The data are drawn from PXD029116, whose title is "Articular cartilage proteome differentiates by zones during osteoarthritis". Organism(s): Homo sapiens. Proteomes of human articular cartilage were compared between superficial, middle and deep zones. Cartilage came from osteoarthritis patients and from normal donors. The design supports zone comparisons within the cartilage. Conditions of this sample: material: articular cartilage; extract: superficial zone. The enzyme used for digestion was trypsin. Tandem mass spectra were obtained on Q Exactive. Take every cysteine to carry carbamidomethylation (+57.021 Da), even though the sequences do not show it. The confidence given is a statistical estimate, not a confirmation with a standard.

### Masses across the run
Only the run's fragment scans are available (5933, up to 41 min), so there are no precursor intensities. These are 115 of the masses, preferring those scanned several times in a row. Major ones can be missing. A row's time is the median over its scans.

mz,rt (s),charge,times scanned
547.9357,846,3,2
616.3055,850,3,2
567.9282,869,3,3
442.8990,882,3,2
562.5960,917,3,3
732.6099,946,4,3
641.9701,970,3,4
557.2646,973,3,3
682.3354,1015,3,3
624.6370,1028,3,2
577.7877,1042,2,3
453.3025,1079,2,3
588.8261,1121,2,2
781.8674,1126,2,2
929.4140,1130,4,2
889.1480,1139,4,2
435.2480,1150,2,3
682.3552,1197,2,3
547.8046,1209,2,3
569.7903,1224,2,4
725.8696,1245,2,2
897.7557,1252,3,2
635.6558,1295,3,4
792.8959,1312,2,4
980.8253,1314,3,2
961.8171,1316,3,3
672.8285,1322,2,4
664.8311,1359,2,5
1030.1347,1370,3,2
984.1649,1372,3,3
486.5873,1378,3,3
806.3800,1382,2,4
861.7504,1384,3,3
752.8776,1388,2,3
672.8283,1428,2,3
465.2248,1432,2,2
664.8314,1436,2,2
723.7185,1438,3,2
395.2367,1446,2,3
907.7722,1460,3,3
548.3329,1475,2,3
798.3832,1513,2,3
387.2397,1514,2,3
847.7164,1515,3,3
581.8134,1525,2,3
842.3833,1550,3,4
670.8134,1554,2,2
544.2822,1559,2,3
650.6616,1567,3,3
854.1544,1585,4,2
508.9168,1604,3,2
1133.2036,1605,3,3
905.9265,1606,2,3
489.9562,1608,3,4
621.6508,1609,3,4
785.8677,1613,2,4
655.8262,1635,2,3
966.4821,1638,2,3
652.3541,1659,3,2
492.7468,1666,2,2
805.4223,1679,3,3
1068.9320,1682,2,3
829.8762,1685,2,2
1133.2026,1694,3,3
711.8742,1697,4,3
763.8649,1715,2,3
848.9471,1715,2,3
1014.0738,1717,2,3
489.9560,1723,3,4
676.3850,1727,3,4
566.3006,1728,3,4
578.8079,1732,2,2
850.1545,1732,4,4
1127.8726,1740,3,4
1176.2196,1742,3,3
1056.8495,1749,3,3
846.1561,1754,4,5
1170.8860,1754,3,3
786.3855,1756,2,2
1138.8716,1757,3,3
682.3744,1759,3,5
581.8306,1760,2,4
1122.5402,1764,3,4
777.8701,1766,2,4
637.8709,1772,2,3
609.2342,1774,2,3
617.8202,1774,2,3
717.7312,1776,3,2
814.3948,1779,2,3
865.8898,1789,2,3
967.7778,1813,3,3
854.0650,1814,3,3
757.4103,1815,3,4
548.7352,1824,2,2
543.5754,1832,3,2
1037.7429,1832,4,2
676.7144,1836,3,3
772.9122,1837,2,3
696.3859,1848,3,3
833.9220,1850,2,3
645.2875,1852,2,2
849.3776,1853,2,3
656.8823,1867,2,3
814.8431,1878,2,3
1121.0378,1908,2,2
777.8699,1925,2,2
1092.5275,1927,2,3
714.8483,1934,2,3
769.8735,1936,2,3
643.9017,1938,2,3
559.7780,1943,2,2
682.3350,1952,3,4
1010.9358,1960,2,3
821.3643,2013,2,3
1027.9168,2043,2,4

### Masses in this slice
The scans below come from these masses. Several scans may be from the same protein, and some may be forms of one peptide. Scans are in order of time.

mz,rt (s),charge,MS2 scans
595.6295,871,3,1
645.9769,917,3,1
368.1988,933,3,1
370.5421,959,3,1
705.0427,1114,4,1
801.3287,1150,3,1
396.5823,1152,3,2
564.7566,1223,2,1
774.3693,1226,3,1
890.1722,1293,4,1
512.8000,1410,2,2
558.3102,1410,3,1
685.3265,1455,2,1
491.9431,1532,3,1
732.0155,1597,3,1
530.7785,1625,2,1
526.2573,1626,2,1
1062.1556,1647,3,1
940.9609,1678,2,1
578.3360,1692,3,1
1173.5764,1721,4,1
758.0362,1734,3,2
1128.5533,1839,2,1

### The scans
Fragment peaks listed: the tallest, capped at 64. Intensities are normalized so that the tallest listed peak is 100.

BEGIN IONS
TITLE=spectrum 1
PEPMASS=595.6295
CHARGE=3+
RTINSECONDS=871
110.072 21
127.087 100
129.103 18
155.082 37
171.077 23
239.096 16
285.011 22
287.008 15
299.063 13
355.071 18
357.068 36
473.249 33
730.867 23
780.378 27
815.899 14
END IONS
Proposed sequence: GPP(+15.99)GPP(+15.99)GKDGLP(+15.99)GHP(+15.99)GQR
Reliability: speculative, 35%
Fragment annotation:
* 110.072 = H immonium
* 127.087 = a2
* 155.082 = b2
* 171.077 = int P(+15.99)G
* 473.249 = y4
* 730.867 = y14 2+
* 780.378 = y7
* 815.899 = y16 2+

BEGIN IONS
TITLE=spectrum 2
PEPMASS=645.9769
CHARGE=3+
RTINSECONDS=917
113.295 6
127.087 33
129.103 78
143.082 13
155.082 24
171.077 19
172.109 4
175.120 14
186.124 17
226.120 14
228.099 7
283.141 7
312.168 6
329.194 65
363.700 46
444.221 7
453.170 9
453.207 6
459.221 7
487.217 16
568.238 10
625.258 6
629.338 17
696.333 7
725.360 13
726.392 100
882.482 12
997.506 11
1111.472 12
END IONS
Proposed sequence: no confident match

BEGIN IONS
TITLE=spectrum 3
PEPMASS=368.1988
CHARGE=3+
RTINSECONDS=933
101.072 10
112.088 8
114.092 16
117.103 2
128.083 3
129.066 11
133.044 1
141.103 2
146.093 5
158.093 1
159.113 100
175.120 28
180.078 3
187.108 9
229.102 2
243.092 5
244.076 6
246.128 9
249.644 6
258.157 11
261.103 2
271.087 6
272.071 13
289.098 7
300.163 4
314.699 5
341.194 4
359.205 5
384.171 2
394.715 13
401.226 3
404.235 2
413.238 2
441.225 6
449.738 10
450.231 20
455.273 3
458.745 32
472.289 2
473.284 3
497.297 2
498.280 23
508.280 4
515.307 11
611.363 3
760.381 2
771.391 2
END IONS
Proposed sequence: SVQCLPSRR
Reliability: firm, 99%
Fragment annotation:
* 101.072 = Q immonium
* 112.088 = R-NH3 immonium
* 133.044 = C(cam) immonium
* 158.093 = y1-NH3
* 159.113 = a2
* 175.120 = y1
* 187.108 = b2
* 249.644 = y4-NH3 2+
* 258.157 = y4 2+
* 261.103 = int QC-CO
* 289.098 = int QC
* 314.699 = y5 2+
* 341.194 = int PSR
* 394.715 = y6 2+
* 401.226 = y3-NH3
* 449.738 = y7-H2O 2+
* 450.231 = y7-NH3 2+
* 458.745 = y7 2+
* 497.297 = y4-H2O
* 498.280 = y4-NH3
* 508.280 = y8 2+
* 515.307 = y4
* 611.363 = y5-NH3
* 771.391 = y6-NH3

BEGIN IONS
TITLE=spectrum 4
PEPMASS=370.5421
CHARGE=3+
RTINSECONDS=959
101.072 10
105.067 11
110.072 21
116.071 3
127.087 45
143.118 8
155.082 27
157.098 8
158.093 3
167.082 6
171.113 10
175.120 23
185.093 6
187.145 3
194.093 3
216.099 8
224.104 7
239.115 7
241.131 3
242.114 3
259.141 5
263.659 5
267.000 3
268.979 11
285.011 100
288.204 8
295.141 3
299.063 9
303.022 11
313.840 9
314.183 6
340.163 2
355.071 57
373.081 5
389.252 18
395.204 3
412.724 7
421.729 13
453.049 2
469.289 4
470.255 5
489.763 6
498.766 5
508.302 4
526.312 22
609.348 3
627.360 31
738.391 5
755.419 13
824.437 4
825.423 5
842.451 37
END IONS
Proposed sequence: IGPSQTHTIR
Reliability: firm, 99%
Fragment annotation:
* 101.072 = Q immonium
* 110.072 = H immonium
* 127.087 = int GP-CO
* 143.118 = a2
* 155.082 = int GP
* 157.098 = int PS-CO
* 158.093 = y1-NH3
* 167.082 = int PS-H2O
* 171.113 = b2
* 175.120 = y1
* 185.093 = int PS
* 216.099 = int SQ
* 224.104 = int GPS-H2O
* 239.115 = int TH
* 242.114 = int GPS
* 263.659 = y4 2+
* 288.204 = y2
* 313.840 = y8 3+
* 314.183 = y5 2+
* 340.163 = int THT
* 389.252 = y3
* 412.724 = y7-H2O 2+
* 421.729 = y7 2+
* 470.255 = y8 2+
* 489.763 = y9-H2O 2+
* 498.766 = y9 2+
* 508.302 = y4-H2O
* 526.312 = y4
* 609.348 = y5-H2O
* 627.360 = y5
* 738.391 = y6-NH3
* 755.419 = y6
* 824.437 = y7-H2O
* 825.423 = y7-NH3
* 842.451 = y7

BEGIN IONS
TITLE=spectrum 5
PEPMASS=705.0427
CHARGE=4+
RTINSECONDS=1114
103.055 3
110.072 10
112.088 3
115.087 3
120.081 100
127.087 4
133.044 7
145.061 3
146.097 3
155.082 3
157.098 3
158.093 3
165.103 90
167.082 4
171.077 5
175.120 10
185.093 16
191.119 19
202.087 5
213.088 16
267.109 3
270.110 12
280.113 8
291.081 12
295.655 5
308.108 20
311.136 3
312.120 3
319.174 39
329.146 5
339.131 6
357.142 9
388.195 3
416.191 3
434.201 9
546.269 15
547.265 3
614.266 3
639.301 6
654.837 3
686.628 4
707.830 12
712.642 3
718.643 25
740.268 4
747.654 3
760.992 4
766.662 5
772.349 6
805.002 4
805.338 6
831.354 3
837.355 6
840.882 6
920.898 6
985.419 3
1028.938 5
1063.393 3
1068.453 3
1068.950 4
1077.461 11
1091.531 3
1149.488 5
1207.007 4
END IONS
Proposed sequence: FCPDGSPSECHEHADCVLERDGSR
Reliability: firm, 99%
Fragment annotation:
* 110.072 = H immonium
* 112.088 = R-NH3 immonium
* 120.081 = F immonium
* 133.044 = C(cam) immonium
* 145.061 = int GS
* 157.098 = int SP-CO
* 158.093 = y1-NH3
* 167.082 = int SP-H2O
* 175.120 = y1
* 185.093 = int SP
* 213.088 = int PD
* 267.109 = int HE
* 270.110 = int PDG
* 280.113 = a2
* 295.655 = y5 2+
* 308.108 = b2
* 319.174 = y3
* 329.146 = int GSPS
* 357.142 = int PDGS
* 416.191 = y4-H2O
* 434.201 = y4
* 546.269 = y9 2+
* 614.266 = y15 3+
* 639.301 = y11 2+
* 707.830 = y12 2+
* 718.643 = y18 3+
* 740.268 = int PSECHE
* 747.654 = y19 3+
* 766.662 = y20 3+
* 772.349 = y13 2+
* 805.002 = y21 3+
* 805.338 = y21 3+ 13C
* 837.355 = y22 3+
* 840.882 = y14 2+
* 920.898 = y15 2+
* 985.419 = y16 2+
* 1028.938 = y17 2+
* 1068.453 = y18-H2O 2+
* 1068.950 = y18-NH3 2+
* 1077.461 = y18 2+
* 1091.531 = y9
* 1149.488 = y20 2+
* 1207.007 = y21 2+

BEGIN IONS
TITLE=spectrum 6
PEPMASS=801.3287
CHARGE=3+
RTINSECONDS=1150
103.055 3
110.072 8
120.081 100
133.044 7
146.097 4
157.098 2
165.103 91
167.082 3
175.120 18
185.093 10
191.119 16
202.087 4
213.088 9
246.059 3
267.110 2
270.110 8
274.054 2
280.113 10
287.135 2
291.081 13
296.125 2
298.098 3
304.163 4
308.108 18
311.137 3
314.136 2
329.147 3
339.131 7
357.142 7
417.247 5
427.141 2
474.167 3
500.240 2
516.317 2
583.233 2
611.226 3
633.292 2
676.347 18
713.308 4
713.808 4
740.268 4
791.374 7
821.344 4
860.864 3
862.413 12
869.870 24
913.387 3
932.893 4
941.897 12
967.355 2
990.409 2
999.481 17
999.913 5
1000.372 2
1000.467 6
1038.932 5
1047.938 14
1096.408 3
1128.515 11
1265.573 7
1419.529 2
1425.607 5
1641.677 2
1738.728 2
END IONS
Compared with scan 5, the neutral mass is about 415.18 Da lighter. Recurring here: scan 5's b2 and y1. Shifted by that mass, divided by the ion's charge: that scan's y9 to 676.347 (y5 here), y12 2+ to 500.240 (y8 2+ here), y14 2+ to 633.292 (y10 2+ here), y15 2+ to 713.308 (y11 2+ here), y17 2+ to 821.344 (y13 2+ here).
Proposed sequence: FCPDGSPSECHEHADCVLER
Reliability: firm, 99%
Fragment annotation:
* 110.072 = H immonium
* 120.081 = F immonium
* 133.044 = C(cam) immonium
* 157.098 = int SP-CO
* 167.082 = int SP-H2O
* 175.120 = y1
* 185.093 = int SP
* 213.088 = int PD
* 267.110 = int HE
* 270.110 = int PDG
* 280.113 = a2
* 287.135 = y2-NH3
* 296.125 = int PSE-H2O
* 298.098 = int CH
* 304.163 = y2
* 308.108 = b2
* 314.136 = int PSE
* 329.147 = int GSPS
* 357.142 = int PDGS
* 417.247 = y3
* 427.141 = int ECH
* 474.167 = int PSEC
* 500.240 = y8 2+
* 516.317 = y4
* 611.226 = int PSECH
* 633.292 = y10 2+
* 676.347 = y5
* 713.308 = y11 2+
* 713.808 = y11 2+ 13C
* 740.268 = int PSECHE
* 791.374 = y6
* 821.344 = y13 2+
* 860.864 = y14-H2O 2+
* 862.413 = y7
* 869.870 = y14 2+
* 913.387 = y15 2+
* 932.893 = y16-H2O 2+
* 941.897 = y16 2+
* 990.409 = y17-H2O 2+
* 999.481 = y8
* 1038.932 = y18-H2O 2+
* 1047.938 = y18 2+
* 1128.515 = y9
* 1265.573 = y10
* 1425.607 = y11
* 1641.677 = y13
* 1738.728 = y14

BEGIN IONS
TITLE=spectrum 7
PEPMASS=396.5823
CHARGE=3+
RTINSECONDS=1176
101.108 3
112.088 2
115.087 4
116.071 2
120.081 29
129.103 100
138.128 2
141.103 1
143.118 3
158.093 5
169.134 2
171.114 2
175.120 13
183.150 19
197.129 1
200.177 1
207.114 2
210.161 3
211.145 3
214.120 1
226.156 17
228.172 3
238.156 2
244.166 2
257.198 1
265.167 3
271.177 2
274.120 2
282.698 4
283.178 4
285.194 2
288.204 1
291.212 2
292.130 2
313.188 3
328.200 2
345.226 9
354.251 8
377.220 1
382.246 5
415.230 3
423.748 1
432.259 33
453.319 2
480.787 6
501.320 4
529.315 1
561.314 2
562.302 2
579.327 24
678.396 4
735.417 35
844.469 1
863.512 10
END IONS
Proposed sequence: KVPKGVFSGLR
Reliability: firm, 99%
Fragment annotation:
* 101.108 = a1
* 112.088 = R-NH3 immonium
* 120.081 = F immonium
* 143.118 = int GL-CO
* 158.093 = y1-NH3
* 169.134 = int VP-CO
* 171.114 = int GL
* 175.120 = y1
* 197.129 = int VP
* 200.177 = a2
* 210.161 = b2-H2O
* 211.145 = b2-NH3
* 226.156 = int PK
* 228.172 = b2
* 271.177 = y2-NH3
* 274.120 = int FSG-H2O
* 283.178 = int PKG
* 285.194 = int KGV
* 288.204 = y2
* 292.130 = int FSG
* 328.200 = y3-NH3
* 345.226 = y3
* 382.246 = int VPKG
* 415.230 = y4-NH3
* 423.748 = y8-NH3 2+
* 432.259 = y4
* 453.319 = b4
* 480.787 = y9 2+
* 529.315 = int PKGVF
* 561.314 = y5-H2O
* 562.302 = y5-NH3
* 579.327 = y5
* 678.396 = y6
* 735.417 = y7
* 863.512 = y8

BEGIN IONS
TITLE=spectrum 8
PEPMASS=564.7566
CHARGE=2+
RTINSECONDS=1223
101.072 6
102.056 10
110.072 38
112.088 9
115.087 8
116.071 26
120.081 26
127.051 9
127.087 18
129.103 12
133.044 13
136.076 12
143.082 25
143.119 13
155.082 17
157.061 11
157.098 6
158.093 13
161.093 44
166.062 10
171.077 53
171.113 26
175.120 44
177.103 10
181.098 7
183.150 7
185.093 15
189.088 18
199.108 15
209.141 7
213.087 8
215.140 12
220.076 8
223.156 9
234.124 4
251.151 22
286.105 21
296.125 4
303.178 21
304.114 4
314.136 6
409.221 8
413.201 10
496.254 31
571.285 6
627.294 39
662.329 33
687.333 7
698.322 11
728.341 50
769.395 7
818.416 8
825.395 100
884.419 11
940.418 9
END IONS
Proposed sequence: TSDPTMSSFR
Reliability: firm, 99%
Fragment annotation:
* 112.088 = R-NH3 immonium
* 120.081 = F immonium
* 158.093 = y1-NH3
* 161.093 = a2
* 171.077 = b2-H2O
* 171.113 = int PT-CO
* 175.120 = y1
* 181.098 = int PT-H2O
* 185.093 = int DP-CO
* 189.088 = b2
* 199.108 = int PT
* 213.087 = int DP
* 286.105 = b3-H2O
* 296.125 = int DPT-H2O
* 304.114 = b3
* 314.136 = int DPT
* 409.221 = y3
* 413.201 = y7 2+
* 496.254 = y4
* 627.294 = y5
* 728.341 = y6
* 825.395 = y7
* 940.418 = y8

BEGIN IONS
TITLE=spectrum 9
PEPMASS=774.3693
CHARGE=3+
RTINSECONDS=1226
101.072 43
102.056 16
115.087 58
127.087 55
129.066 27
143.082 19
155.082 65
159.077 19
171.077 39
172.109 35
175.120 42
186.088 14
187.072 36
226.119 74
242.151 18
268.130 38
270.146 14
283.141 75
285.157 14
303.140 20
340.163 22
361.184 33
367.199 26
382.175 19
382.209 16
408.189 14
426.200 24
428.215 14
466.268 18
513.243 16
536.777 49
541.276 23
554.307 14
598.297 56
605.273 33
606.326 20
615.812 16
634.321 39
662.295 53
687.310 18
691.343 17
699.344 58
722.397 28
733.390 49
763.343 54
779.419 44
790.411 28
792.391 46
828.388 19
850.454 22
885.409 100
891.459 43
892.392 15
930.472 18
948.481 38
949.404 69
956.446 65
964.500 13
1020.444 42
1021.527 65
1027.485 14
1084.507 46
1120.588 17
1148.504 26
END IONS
Proposed sequence: TGPP(+15.99)GPP(+15.99)GVVGPQGAAGETGPM(+15.99)GER
Reliability: speculative, 35%
Alternative assignments: TGPP(+15.99)GPP(+15.99)GVVGPQGAAGETGP(+15.99)MGER, speculative, 30%
These differ only in where the modification sits.
Fragment annotation (top candidate):
* 101.072 = Q immonium
* 102.056 = E immonium
* 159.077 = b2
* 175.120 = y1
* 268.130 = int GPP(+15.99)
* 270.146 = int P(+15.99)GV
* 283.141 = int GPQ
* 303.140 = y5 2+
* 340.163 = int GPQG
* 361.184 = y3
* 367.199 = int PP(+15.99)GV
* 382.175 = y7 2+
* 382.209 = int VGPQ
* 408.189 = b5-H2O
* 426.200 = b5
* 466.268 = int PP(+15.99)GVV
* 541.276 = y5-CH4SO
* 598.297 = y6-CH4SO
* 605.273 = y5
* 662.295 = y6
* 687.310 = y14 2+
* 699.344 = y7-CH4SO
* 763.343 = y7
* 792.391 = b9
* 828.388 = y8-CH4SO
* 885.409 = y9-CH4SO
* 891.459 = b10
* 892.392 = y8
* 930.472 = b11-H2O
* 948.481 = b11
* 949.404 = y9
* 956.446 = y10-CH4SO
* 1020.444 = y10
* 1027.485 = y11-CH4SO
* 1084.507 = y12-CH4SO
* 1148.504 = y12

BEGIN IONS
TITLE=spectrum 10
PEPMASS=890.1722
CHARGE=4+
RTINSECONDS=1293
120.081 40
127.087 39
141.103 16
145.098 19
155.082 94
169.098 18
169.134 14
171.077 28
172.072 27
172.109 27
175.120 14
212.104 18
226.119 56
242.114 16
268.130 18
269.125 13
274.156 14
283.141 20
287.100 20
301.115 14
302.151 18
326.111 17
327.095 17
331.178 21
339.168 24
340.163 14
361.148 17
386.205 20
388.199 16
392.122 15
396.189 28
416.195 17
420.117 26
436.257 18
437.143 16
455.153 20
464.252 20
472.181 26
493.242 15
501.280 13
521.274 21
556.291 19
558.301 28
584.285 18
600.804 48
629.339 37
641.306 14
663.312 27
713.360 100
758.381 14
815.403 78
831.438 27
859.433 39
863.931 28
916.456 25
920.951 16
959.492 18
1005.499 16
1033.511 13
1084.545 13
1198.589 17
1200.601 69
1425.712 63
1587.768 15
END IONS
Proposed sequence: unknown

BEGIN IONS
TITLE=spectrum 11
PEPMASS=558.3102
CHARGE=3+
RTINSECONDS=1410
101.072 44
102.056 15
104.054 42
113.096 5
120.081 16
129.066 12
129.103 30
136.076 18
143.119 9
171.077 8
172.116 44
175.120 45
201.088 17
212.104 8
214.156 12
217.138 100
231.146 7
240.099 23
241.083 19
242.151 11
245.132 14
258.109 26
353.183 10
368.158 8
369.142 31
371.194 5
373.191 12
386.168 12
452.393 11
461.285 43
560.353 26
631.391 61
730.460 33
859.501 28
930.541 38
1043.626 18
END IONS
Proposed sequence: MLQEQLAEVAVSAKR
Reliability: firm, 99%
Fragment annotation:
* 101.072 = Q immonium
* 102.056 = E immonium
* 104.054 = M immonium
* 175.120 = y1
* 201.088 = int AE
* 214.156 = int LQ-CO
* 217.138 = a2
* 231.146 = y4 2+
* 240.099 = int QE-H2O
* 242.151 = int LQ
* 245.132 = b2
* 258.109 = int QE
* 353.183 = int LQE-H2O
* 368.158 = int QEQ-H2O
* 371.194 = int LQE
* 373.191 = b3
* 386.168 = int QEQ
* 461.285 = y4
* 560.353 = y5
* 631.391 = y6
* 730.460 = y7
* 859.501 = y8
* 930.541 = y9
* 1043.626 = y10

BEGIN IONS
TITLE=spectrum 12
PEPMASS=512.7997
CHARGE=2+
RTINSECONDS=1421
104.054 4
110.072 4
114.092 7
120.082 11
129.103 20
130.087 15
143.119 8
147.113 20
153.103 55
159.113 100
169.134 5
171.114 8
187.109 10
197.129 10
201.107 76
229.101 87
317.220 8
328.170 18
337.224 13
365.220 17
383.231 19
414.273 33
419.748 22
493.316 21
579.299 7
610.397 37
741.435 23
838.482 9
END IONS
Proposed sequence: SVPMVPPGIK
Reliability: firm, 99%
Fragment annotation:
* 104.054 = M immonium
* 129.103 = y1-H2O
* 130.087 = y1-NH3
* 143.119 = int GI-CO
* 147.113 = y1
* 159.113 = a2
* 169.134 = int VP-CO
* 171.114 = int GI
* 187.109 = b2
* 197.129 = int VP
* 201.107 = int PM-CO
* 229.101 = int PM
* 317.220 = y3
* 328.170 = int VPM
* 365.220 = int PPGI
* 414.273 = y4
* 419.748 = y8 2+
* 579.299 = int PMVPPG
* 610.397 = y6
* 741.435 = y7
* 838.482 = y8

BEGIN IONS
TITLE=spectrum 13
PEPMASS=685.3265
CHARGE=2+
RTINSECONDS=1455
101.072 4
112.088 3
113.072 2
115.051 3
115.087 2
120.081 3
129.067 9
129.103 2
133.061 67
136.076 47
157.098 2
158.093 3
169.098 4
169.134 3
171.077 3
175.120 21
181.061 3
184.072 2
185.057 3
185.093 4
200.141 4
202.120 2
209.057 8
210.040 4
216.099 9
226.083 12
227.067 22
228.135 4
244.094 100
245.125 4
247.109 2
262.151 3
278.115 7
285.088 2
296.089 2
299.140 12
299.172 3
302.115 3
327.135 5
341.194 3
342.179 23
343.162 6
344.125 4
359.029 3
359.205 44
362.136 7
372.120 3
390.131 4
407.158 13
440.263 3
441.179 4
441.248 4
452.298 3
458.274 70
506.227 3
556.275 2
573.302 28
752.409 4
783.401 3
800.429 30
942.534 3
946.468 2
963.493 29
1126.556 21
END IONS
Proposed sequence: DQYYNIDVPSR
Reliability: firm, 99%
Fragment annotation:
* 101.072 = Q immonium
* 112.088 = R-NH3 immonium
* 136.076 = Y immonium
* 157.098 = int PS-CO
* 158.093 = y1-NH3
* 175.120 = y1
* 185.093 = int PS
* 200.141 = int NI-CO
* 216.099 = a2
* 226.083 = b2-H2O
* 227.067 = b2-NH3
* 228.135 = int NI
* 244.094 = b2
* 245.125 = y2-NH3
* 262.151 = y2
* 278.115 = int YN
* 299.140 = int YY-CO
* 327.135 = int YY
* 341.194 = y3-H2O
* 342.179 = y3-NH3
* 343.162 = int NID
* 359.205 = y3
* 390.131 = b3-NH3
* 407.158 = b3
* 440.263 = y4-H2O
* 441.179 = int YYN
* 441.248 = y4-NH3
* 458.274 = y4
* 506.227 = int YNID
* 556.275 = y5-NH3
* 573.302 = y5
* 783.401 = y7-NH3
* 800.429 = y7
* 946.468 = y8-NH3
* 963.493 = y8
* 1126.556 = y9

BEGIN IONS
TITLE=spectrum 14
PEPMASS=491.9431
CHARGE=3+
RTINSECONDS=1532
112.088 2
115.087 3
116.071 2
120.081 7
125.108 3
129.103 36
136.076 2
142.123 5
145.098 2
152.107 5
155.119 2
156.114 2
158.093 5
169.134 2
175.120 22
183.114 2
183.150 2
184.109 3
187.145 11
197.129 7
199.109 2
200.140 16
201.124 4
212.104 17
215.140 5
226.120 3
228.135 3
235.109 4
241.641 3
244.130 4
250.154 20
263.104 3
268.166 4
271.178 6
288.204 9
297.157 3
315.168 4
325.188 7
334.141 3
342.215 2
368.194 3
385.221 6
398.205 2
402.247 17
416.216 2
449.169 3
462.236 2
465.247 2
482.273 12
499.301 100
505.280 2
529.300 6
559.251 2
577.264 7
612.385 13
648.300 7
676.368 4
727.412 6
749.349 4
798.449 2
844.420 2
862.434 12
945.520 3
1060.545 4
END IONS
Proposed sequence: LTAKDFADIPNLR
Reliability: firm, 99%
Fragment annotation:
* 112.088 = R-NH3 immonium
* 120.081 = F immonium
* 158.093 = y1-NH3
* 175.120 = y1
* 184.109 = int PN-CO
* 187.145 = a2
* 197.129 = b2-H2O
* 200.140 = int AK
* 212.104 = int PN
* 215.140 = b2
* 228.135 = int NL
* 235.109 = int DF-CO
* 241.641 = y4-NH3 2+
* 244.130 = int KD
* 250.154 = y4 2+
* 263.104 = int DF
* 268.166 = b3-H2O
* 271.178 = y2-NH3
* 288.204 = y2
* 315.168 = int AKD
* 325.188 = int IPN
* 334.141 = int DFA
* 385.221 = y3-NH3
* 402.247 = y3
* 416.216 = int TAKD
* 449.169 = int DFAD
* 462.236 = int AKDF
* 482.273 = y4-NH3
* 499.301 = y4
* 529.300 = b5
* 612.385 = y5
* 676.368 = b6
* 727.412 = y6
* 798.449 = y7
* 844.420 = b8-H2O
* 862.434 = b8
* 945.520 = y8
* 1060.545 = y9

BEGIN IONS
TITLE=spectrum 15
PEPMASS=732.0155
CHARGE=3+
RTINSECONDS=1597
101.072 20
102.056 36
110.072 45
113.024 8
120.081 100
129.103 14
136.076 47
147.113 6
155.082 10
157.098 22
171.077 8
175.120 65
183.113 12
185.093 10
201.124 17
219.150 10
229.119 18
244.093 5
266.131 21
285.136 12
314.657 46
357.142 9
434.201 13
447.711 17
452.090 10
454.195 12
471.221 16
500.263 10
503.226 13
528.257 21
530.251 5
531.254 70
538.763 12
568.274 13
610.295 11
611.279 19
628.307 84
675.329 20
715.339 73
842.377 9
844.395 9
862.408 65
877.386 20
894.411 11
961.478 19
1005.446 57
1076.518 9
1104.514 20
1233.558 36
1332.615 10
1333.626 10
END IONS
Proposed sequence: YGGLHFSDQVEVFSPPGSDR
Reliability: firm, 99%
Fragment annotation:
* 101.072 = Q immonium
* 102.056 = E immonium
* 110.072 = H immonium
* 120.081 = F immonium
* 136.076 = Y immonium
* 155.082 = int PG
* 157.098 = int SP-CO
* 175.120 = y1
* 185.093 = int SP
* 201.124 = int VE-CO
* 229.119 = int VE
* 244.093 = int DQ
* 266.131 = y5 2+
* 285.136 = int HF
* 314.657 = y6 2+
* 357.142 = int PGSD
* 434.201 = y4
* 454.195 = int PPGSD
* 500.263 = a5
* 503.226 = b9 2+
* 528.257 = b5
* 531.254 = y5
* 610.295 = y6-H2O
* 611.279 = y6-NH3
* 628.307 = y6
* 675.329 = b6
* 715.339 = y7
* 844.395 = y8-H2O
* 862.408 = y8
* 877.386 = b8
* 961.478 = y9
* 1005.446 = b9
* 1076.518 = a10
* 1104.514 = b10
* 1233.558 = b11
* 1332.615 = b12
* 1333.626 = b12 13C

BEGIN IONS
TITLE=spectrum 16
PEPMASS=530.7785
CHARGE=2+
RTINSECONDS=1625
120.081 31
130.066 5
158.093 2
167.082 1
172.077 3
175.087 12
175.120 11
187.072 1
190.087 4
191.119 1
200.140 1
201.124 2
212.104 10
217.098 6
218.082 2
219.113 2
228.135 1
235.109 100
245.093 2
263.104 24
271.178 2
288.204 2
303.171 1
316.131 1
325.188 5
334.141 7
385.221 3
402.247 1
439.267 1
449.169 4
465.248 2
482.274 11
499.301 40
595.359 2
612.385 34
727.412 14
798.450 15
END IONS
Compared with scan 14, this peptide measures about 413.27 Da lighter. Recurring here: that scan's y1, y2, y3, y4, y5, y6 and y7. Shifted by that mass: that scan's b6 to 263.104 (b2 here), b8 to 449.169 (b4 here).
Proposed sequence: DFADIPNLR
Reliability: firm, 99%
Fragment annotation:
* 120.081 = F immonium
* 158.093 = y1-NH3
* 175.120 = y1
* 187.072 = int AD
* 191.119 = int FA-CO
* 200.140 = int NL-CO
* 212.104 = int PN
* 219.113 = int FA
* 228.135 = int NL
* 235.109 = a2
* 245.093 = b2-H2O
* 263.104 = b2
* 271.178 = y2-NH3
* 288.204 = y2
* 316.131 = b3-H2O
* 325.188 = int IPN
* 334.141 = b3
* 385.221 = y3-NH3
* 402.247 = y3
* 449.169 = b4
* 482.274 = y4-NH3
* 499.301 = y4
* 595.359 = y5-NH3
* 612.385 = y5
* 727.412 = y6
* 798.450 = y7

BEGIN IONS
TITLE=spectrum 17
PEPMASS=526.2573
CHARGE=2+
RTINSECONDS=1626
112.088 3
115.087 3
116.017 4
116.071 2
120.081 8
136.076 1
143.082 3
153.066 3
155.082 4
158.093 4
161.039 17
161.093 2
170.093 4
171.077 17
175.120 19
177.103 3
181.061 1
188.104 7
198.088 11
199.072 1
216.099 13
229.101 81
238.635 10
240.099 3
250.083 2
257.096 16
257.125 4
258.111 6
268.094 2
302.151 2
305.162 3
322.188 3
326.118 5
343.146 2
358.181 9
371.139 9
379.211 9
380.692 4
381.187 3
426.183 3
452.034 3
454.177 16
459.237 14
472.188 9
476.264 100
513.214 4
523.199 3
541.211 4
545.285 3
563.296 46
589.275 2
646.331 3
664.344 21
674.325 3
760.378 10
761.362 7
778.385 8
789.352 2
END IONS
Proposed sequence: CINTSPGFR
Reliability: firm, 99%
Fragment annotation:
* 112.088 = R-NH3 immonium
* 120.081 = F immonium
* 155.082 = int PG
* 158.093 = y1-NH3
* 175.120 = y1
* 188.104 = int NT-CO
* 198.088 = int NT-H2O
* 216.099 = int NT
* 238.635 = y4 2+
* 302.151 = int PGF
* 305.162 = y2-NH3
* 322.188 = y2
* 371.139 = b3-NH3
* 379.211 = y3
* 380.692 = y7-H2O 2+
* 381.187 = y7-NH3 2+
* 459.237 = y4-NH3
* 472.188 = b4-NH3
* 476.264 = y4
* 545.285 = y5-H2O
* 563.296 = y5
* 646.331 = y6-H2O
* 664.344 = y6
* 760.378 = y7-H2O
* 761.362 = y7-NH3
* 778.385 = y7

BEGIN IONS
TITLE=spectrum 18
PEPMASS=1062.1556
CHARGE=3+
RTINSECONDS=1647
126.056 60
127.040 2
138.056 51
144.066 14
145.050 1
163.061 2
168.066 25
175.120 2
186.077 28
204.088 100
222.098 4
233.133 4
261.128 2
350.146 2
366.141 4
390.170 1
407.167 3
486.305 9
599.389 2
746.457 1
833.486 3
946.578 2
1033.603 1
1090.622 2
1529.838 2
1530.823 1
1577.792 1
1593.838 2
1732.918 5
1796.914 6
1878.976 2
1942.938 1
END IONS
Proposed sequence: M(+15.99)IENGSLSFLPTLR, glycosylated (about 1591 Da of glycan, composition uncertain)
Reliability: good, 90%
Fragment annotation:
* 138.056 = HexNAc fragment oxonium
* 144.066 = HexNAc fragment oxonium
* 168.066 = HexNAc-2H2O oxonium
* 175.120 = y1
* 186.077 = HexNAc-H2O oxonium
* 204.088 = HexNAc oxonium
* 233.133 = a2
* 261.128 = b2
* 366.141 = HexHexNAc oxonium
* 390.170 = b3
* 486.305 = y4
* 599.389 = y5
* 746.457 = y6
* 833.486 = y7
* 946.578 = y8
* 1033.603 = y9
* 1090.622 = y10
* 1593.838 = Y0
* 1796.914 = Y1

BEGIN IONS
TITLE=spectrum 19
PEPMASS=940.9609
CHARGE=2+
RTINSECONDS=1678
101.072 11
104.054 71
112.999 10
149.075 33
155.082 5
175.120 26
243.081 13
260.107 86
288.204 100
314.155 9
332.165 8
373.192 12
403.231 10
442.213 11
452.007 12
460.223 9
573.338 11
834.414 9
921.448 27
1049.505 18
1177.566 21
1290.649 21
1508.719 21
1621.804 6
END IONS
Proposed sequence: MQISMLQQSTCGLDLR
Reliability: firm, 99%
Fragment annotation:
* 101.072 = Q immonium
* 104.054 = M immonium
* 175.120 = y1
* 243.081 = b2-NH3
* 260.107 = b2
* 288.204 = y2
* 314.155 = int ISM-H2O
* 332.165 = int ISM
* 373.192 = b3
* 403.231 = y3
* 442.213 = b4-H2O
* 460.223 = b4
* 573.338 = y5
* 834.414 = y7
* 921.448 = y8
* 1049.505 = y9
* 1177.566 = y10
* 1290.649 = y11
* 1508.719 = y13
* 1621.804 = y14

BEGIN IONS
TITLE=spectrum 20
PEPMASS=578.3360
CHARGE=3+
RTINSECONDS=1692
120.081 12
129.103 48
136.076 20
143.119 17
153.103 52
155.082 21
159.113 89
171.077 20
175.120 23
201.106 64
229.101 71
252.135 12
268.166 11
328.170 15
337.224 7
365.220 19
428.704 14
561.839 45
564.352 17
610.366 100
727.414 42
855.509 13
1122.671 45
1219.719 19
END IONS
Proposed sequence: SVPMVPPGIKYLYLR
Reliability: good, 90%
Fragment annotation:
* 136.076 = Y immonium
* 155.082 = int PG
* 159.113 = a2
* 175.120 = y1
* 201.106 = int PM-CO
* 229.101 = int PM
* 252.135 = int PPG
* 268.166 = int PGI
* 328.170 = int VPM
* 365.220 = int PPGI
* 561.839 = y9 2+
* 564.352 = y4
* 610.366 = y10 2+
* 727.414 = y5
* 855.509 = y6
* 1122.671 = y9
* 1219.719 = y10

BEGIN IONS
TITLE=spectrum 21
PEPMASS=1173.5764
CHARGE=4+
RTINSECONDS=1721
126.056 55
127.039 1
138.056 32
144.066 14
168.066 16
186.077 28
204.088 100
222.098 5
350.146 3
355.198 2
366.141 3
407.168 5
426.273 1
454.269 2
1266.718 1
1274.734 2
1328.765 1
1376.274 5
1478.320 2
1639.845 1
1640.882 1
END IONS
Proposed sequence: no peptide assigned

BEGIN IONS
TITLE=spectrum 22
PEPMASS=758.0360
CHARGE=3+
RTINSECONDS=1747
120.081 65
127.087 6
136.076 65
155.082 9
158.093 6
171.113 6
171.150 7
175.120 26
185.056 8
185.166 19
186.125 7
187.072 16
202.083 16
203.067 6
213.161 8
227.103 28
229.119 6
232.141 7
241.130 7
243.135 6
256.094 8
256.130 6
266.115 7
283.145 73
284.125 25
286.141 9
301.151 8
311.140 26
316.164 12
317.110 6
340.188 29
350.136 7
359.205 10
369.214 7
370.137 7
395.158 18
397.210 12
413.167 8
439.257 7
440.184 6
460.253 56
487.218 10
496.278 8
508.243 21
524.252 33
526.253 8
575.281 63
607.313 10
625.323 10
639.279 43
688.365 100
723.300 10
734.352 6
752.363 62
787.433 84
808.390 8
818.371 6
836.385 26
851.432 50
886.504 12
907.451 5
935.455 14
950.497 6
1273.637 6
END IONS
Proposed sequence: FYEGPELVADSNVVLDTTM(+15.99)R
Reliability: firm, 99%
Fragment annotation:
* 120.081 = F immonium
* 127.087 = int GP-CO
* 136.076 = Y immonium
* 155.082 = int GP
* 158.093 = y1-NH3
* 171.113 = int VA
* 175.120 = y1
* 185.056 = int DS-H2O
* 185.166 = int LV-CO
* 187.072 = int EG
* 202.083 = int SN
* 203.067 = int DS
* 213.161 = int LV
* 227.103 = int PE
* 229.119 = int LD
* 243.135 = int EL
* 266.115 = int EGP-H2O
* 283.145 = a2
* 284.125 = int EGP
* 286.141 = int VAD
* 301.151 = int SNV
* 311.140 = b2
* 317.110 = int DSN
* 340.188 = int PEL
* 350.136 = int YEG
* 359.205 = y3-CH4SO
* 397.210 = int GPEL
* 413.167 = int EGPE
* 439.257 = int PELV
* 440.184 = b3
* 460.253 = y4-CH4SO
* 524.252 = y4
* 575.281 = y5-CH4SO
* 625.323 = int PELVAD
* 639.279 = y5
* 688.365 = y6-CH4SO
* 723.300 = b6
* 734.352 = y6-H2O
* 752.363 = y6
* 787.433 = y7-CH4SO
* 808.390 = a7
* 818.371 = b7-H2O
* 836.385 = b7
* 851.432 = y7
* 886.504 = y8-CH4SO
* 935.455 = b8
* 950.497 = y8
* 1273.637 = y12-CH4SO

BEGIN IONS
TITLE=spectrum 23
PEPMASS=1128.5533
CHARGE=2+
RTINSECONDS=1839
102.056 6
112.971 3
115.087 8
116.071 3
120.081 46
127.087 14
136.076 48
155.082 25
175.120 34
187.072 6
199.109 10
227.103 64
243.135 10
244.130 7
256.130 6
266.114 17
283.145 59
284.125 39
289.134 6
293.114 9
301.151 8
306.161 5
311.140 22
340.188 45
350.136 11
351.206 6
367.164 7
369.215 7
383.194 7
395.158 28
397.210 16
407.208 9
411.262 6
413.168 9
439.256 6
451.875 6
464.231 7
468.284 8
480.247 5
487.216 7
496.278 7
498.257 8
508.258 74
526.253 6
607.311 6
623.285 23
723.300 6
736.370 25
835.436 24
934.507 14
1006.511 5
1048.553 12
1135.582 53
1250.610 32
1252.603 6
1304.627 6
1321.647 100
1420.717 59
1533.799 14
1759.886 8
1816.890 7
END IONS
Against scan 22, this peptide measures about 15.99 Da lighter. The peaks in common include scan 22's b2, b6 and y1. Shifted by that mass: scan 22's y4 to 508.258, y5 to 623.285, y6 to 736.370, y7 to 835.436, y8 to 934.507.
Proposed sequence: FYEGPELVADSNVVLDTTMR
Reliability: firm, 99%
Fragment annotation:
* 102.056 = E immonium
* 120.081 = F immonium
* 127.087 = int GP-CO
* 136.076 = Y immonium
* 155.082 = int GP
* 175.120 = y1
* 187.072 = int EG
* 199.109 = int PE-CO
* 227.103 = int PE
* 243.135 = int EL
* 266.114 = int EGP-H2O
* 283.145 = a2
* 284.125 = int EGP
* 289.134 = y2-NH3
* 293.114 = int YE
* 301.151 = int SNV
* 306.161 = y2
* 311.140 = b2
* 340.188 = int PEL
* 350.136 = int YEG
* 397.210 = int GPEL
* 407.208 = y3
* 413.168 = int EGPE
* 439.256 = int PELV
* 508.258 = y4
* 623.285 = y5
* 723.300 = b6
* 736.370 = y6
* 835.436 = y7
* 934.507 = y8
* 1048.553 = y9
* 1135.582 = y10
* 1250.610 = y11
* 1304.627 = y12-NH3
* 1321.647 = y12
* 1420.717 = y13
* 1533.799 = y14
* 1759.886 = y16

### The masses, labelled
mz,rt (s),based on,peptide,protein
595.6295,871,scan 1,GPP(+15.99)GPP(+15.99)GKDGLP(+15.99)GHP(+15.99)GQR (only a guess),"COL11A1 (or a close relative), if the peptide is right"
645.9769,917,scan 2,no label,-
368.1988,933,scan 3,SVQCLPSRR,SRPX2
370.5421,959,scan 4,IGPSQTHTIR,PRG4
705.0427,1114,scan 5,FCPDGSPSECHEHADCVLERDGSR,COMP
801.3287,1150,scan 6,FCPDGSPSECHEHADCVLER,COMP
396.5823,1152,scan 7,KVPKGVFSGLR,BGN
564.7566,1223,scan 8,TSDPTMSSFR,COL12A1
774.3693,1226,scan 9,TGPP(+15.99)GPP(+15.99)GVVGPQGAAGETGPM(+15.99)GER (only a guess),"COL11A2, if the peptide is right"
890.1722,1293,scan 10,no label,-
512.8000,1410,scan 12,SVPMVPPGIK,LUM
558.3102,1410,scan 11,MLQEQLAEVAVSAKR,COL9A2
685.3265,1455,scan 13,DQYYNIDVPSR,PRG4
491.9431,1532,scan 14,LTAKDFADIPNLR,OGN
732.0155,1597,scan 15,YGGLHFSDQVEVFSPPGSDR,COL6A2
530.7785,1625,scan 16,DFADIPNLR,OGN
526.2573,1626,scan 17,CINTSPGFR,COMP
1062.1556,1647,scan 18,M(+15.99)IENGSLSFLPTLR carrying about 1591 Da of N-glycan of unsettled composition,BGN
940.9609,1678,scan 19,MQISMLQQSTCGLDLR,SRPX2
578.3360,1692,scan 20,SVPMVPPGIKYLYLR,LUM
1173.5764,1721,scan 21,no label,-
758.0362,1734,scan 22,FYEGPELVADSNVVLDTTM(+15.99)R,COMP
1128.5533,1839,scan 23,FYEGPELVADSNVVLDTTMR,COMP

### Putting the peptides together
- Scans 3 and 19: 2 peptides of Sushi repeat-containing protein SRPX2 (SRPX2, O60687). These scans cover residues 102-110 and 359-374 of its 465 residues.
- Scans 4 and 13: 2 peptides of Proteoglycan 4 (PRG4, Q92954). These scans cover residues 1308-1317 and 1373-1383 of its 1404 residues.
- Scans 5, 6, 17, 22 and 23: 4 peptides of Cartilage oligomeric matrix protein (COMP, P49747). These scans cover residues 142-150, 228-251 and 699-718 of its 757 residues.
- Scans 7 and 18: 2 peptides of Biglycan (BGN, P21810). These scans cover residues 173-183 and 267-280 of its 368 residues.
- Scans 12 and 20: 2 peptides of Lumican (LUM, P51884). These scans cover residues 60-74 of its 338 residues.
- Scans 14 and 16: 2 peptides of Mimecan (OGN, P20774). These scans cover residues 134-146 of its 298 residues.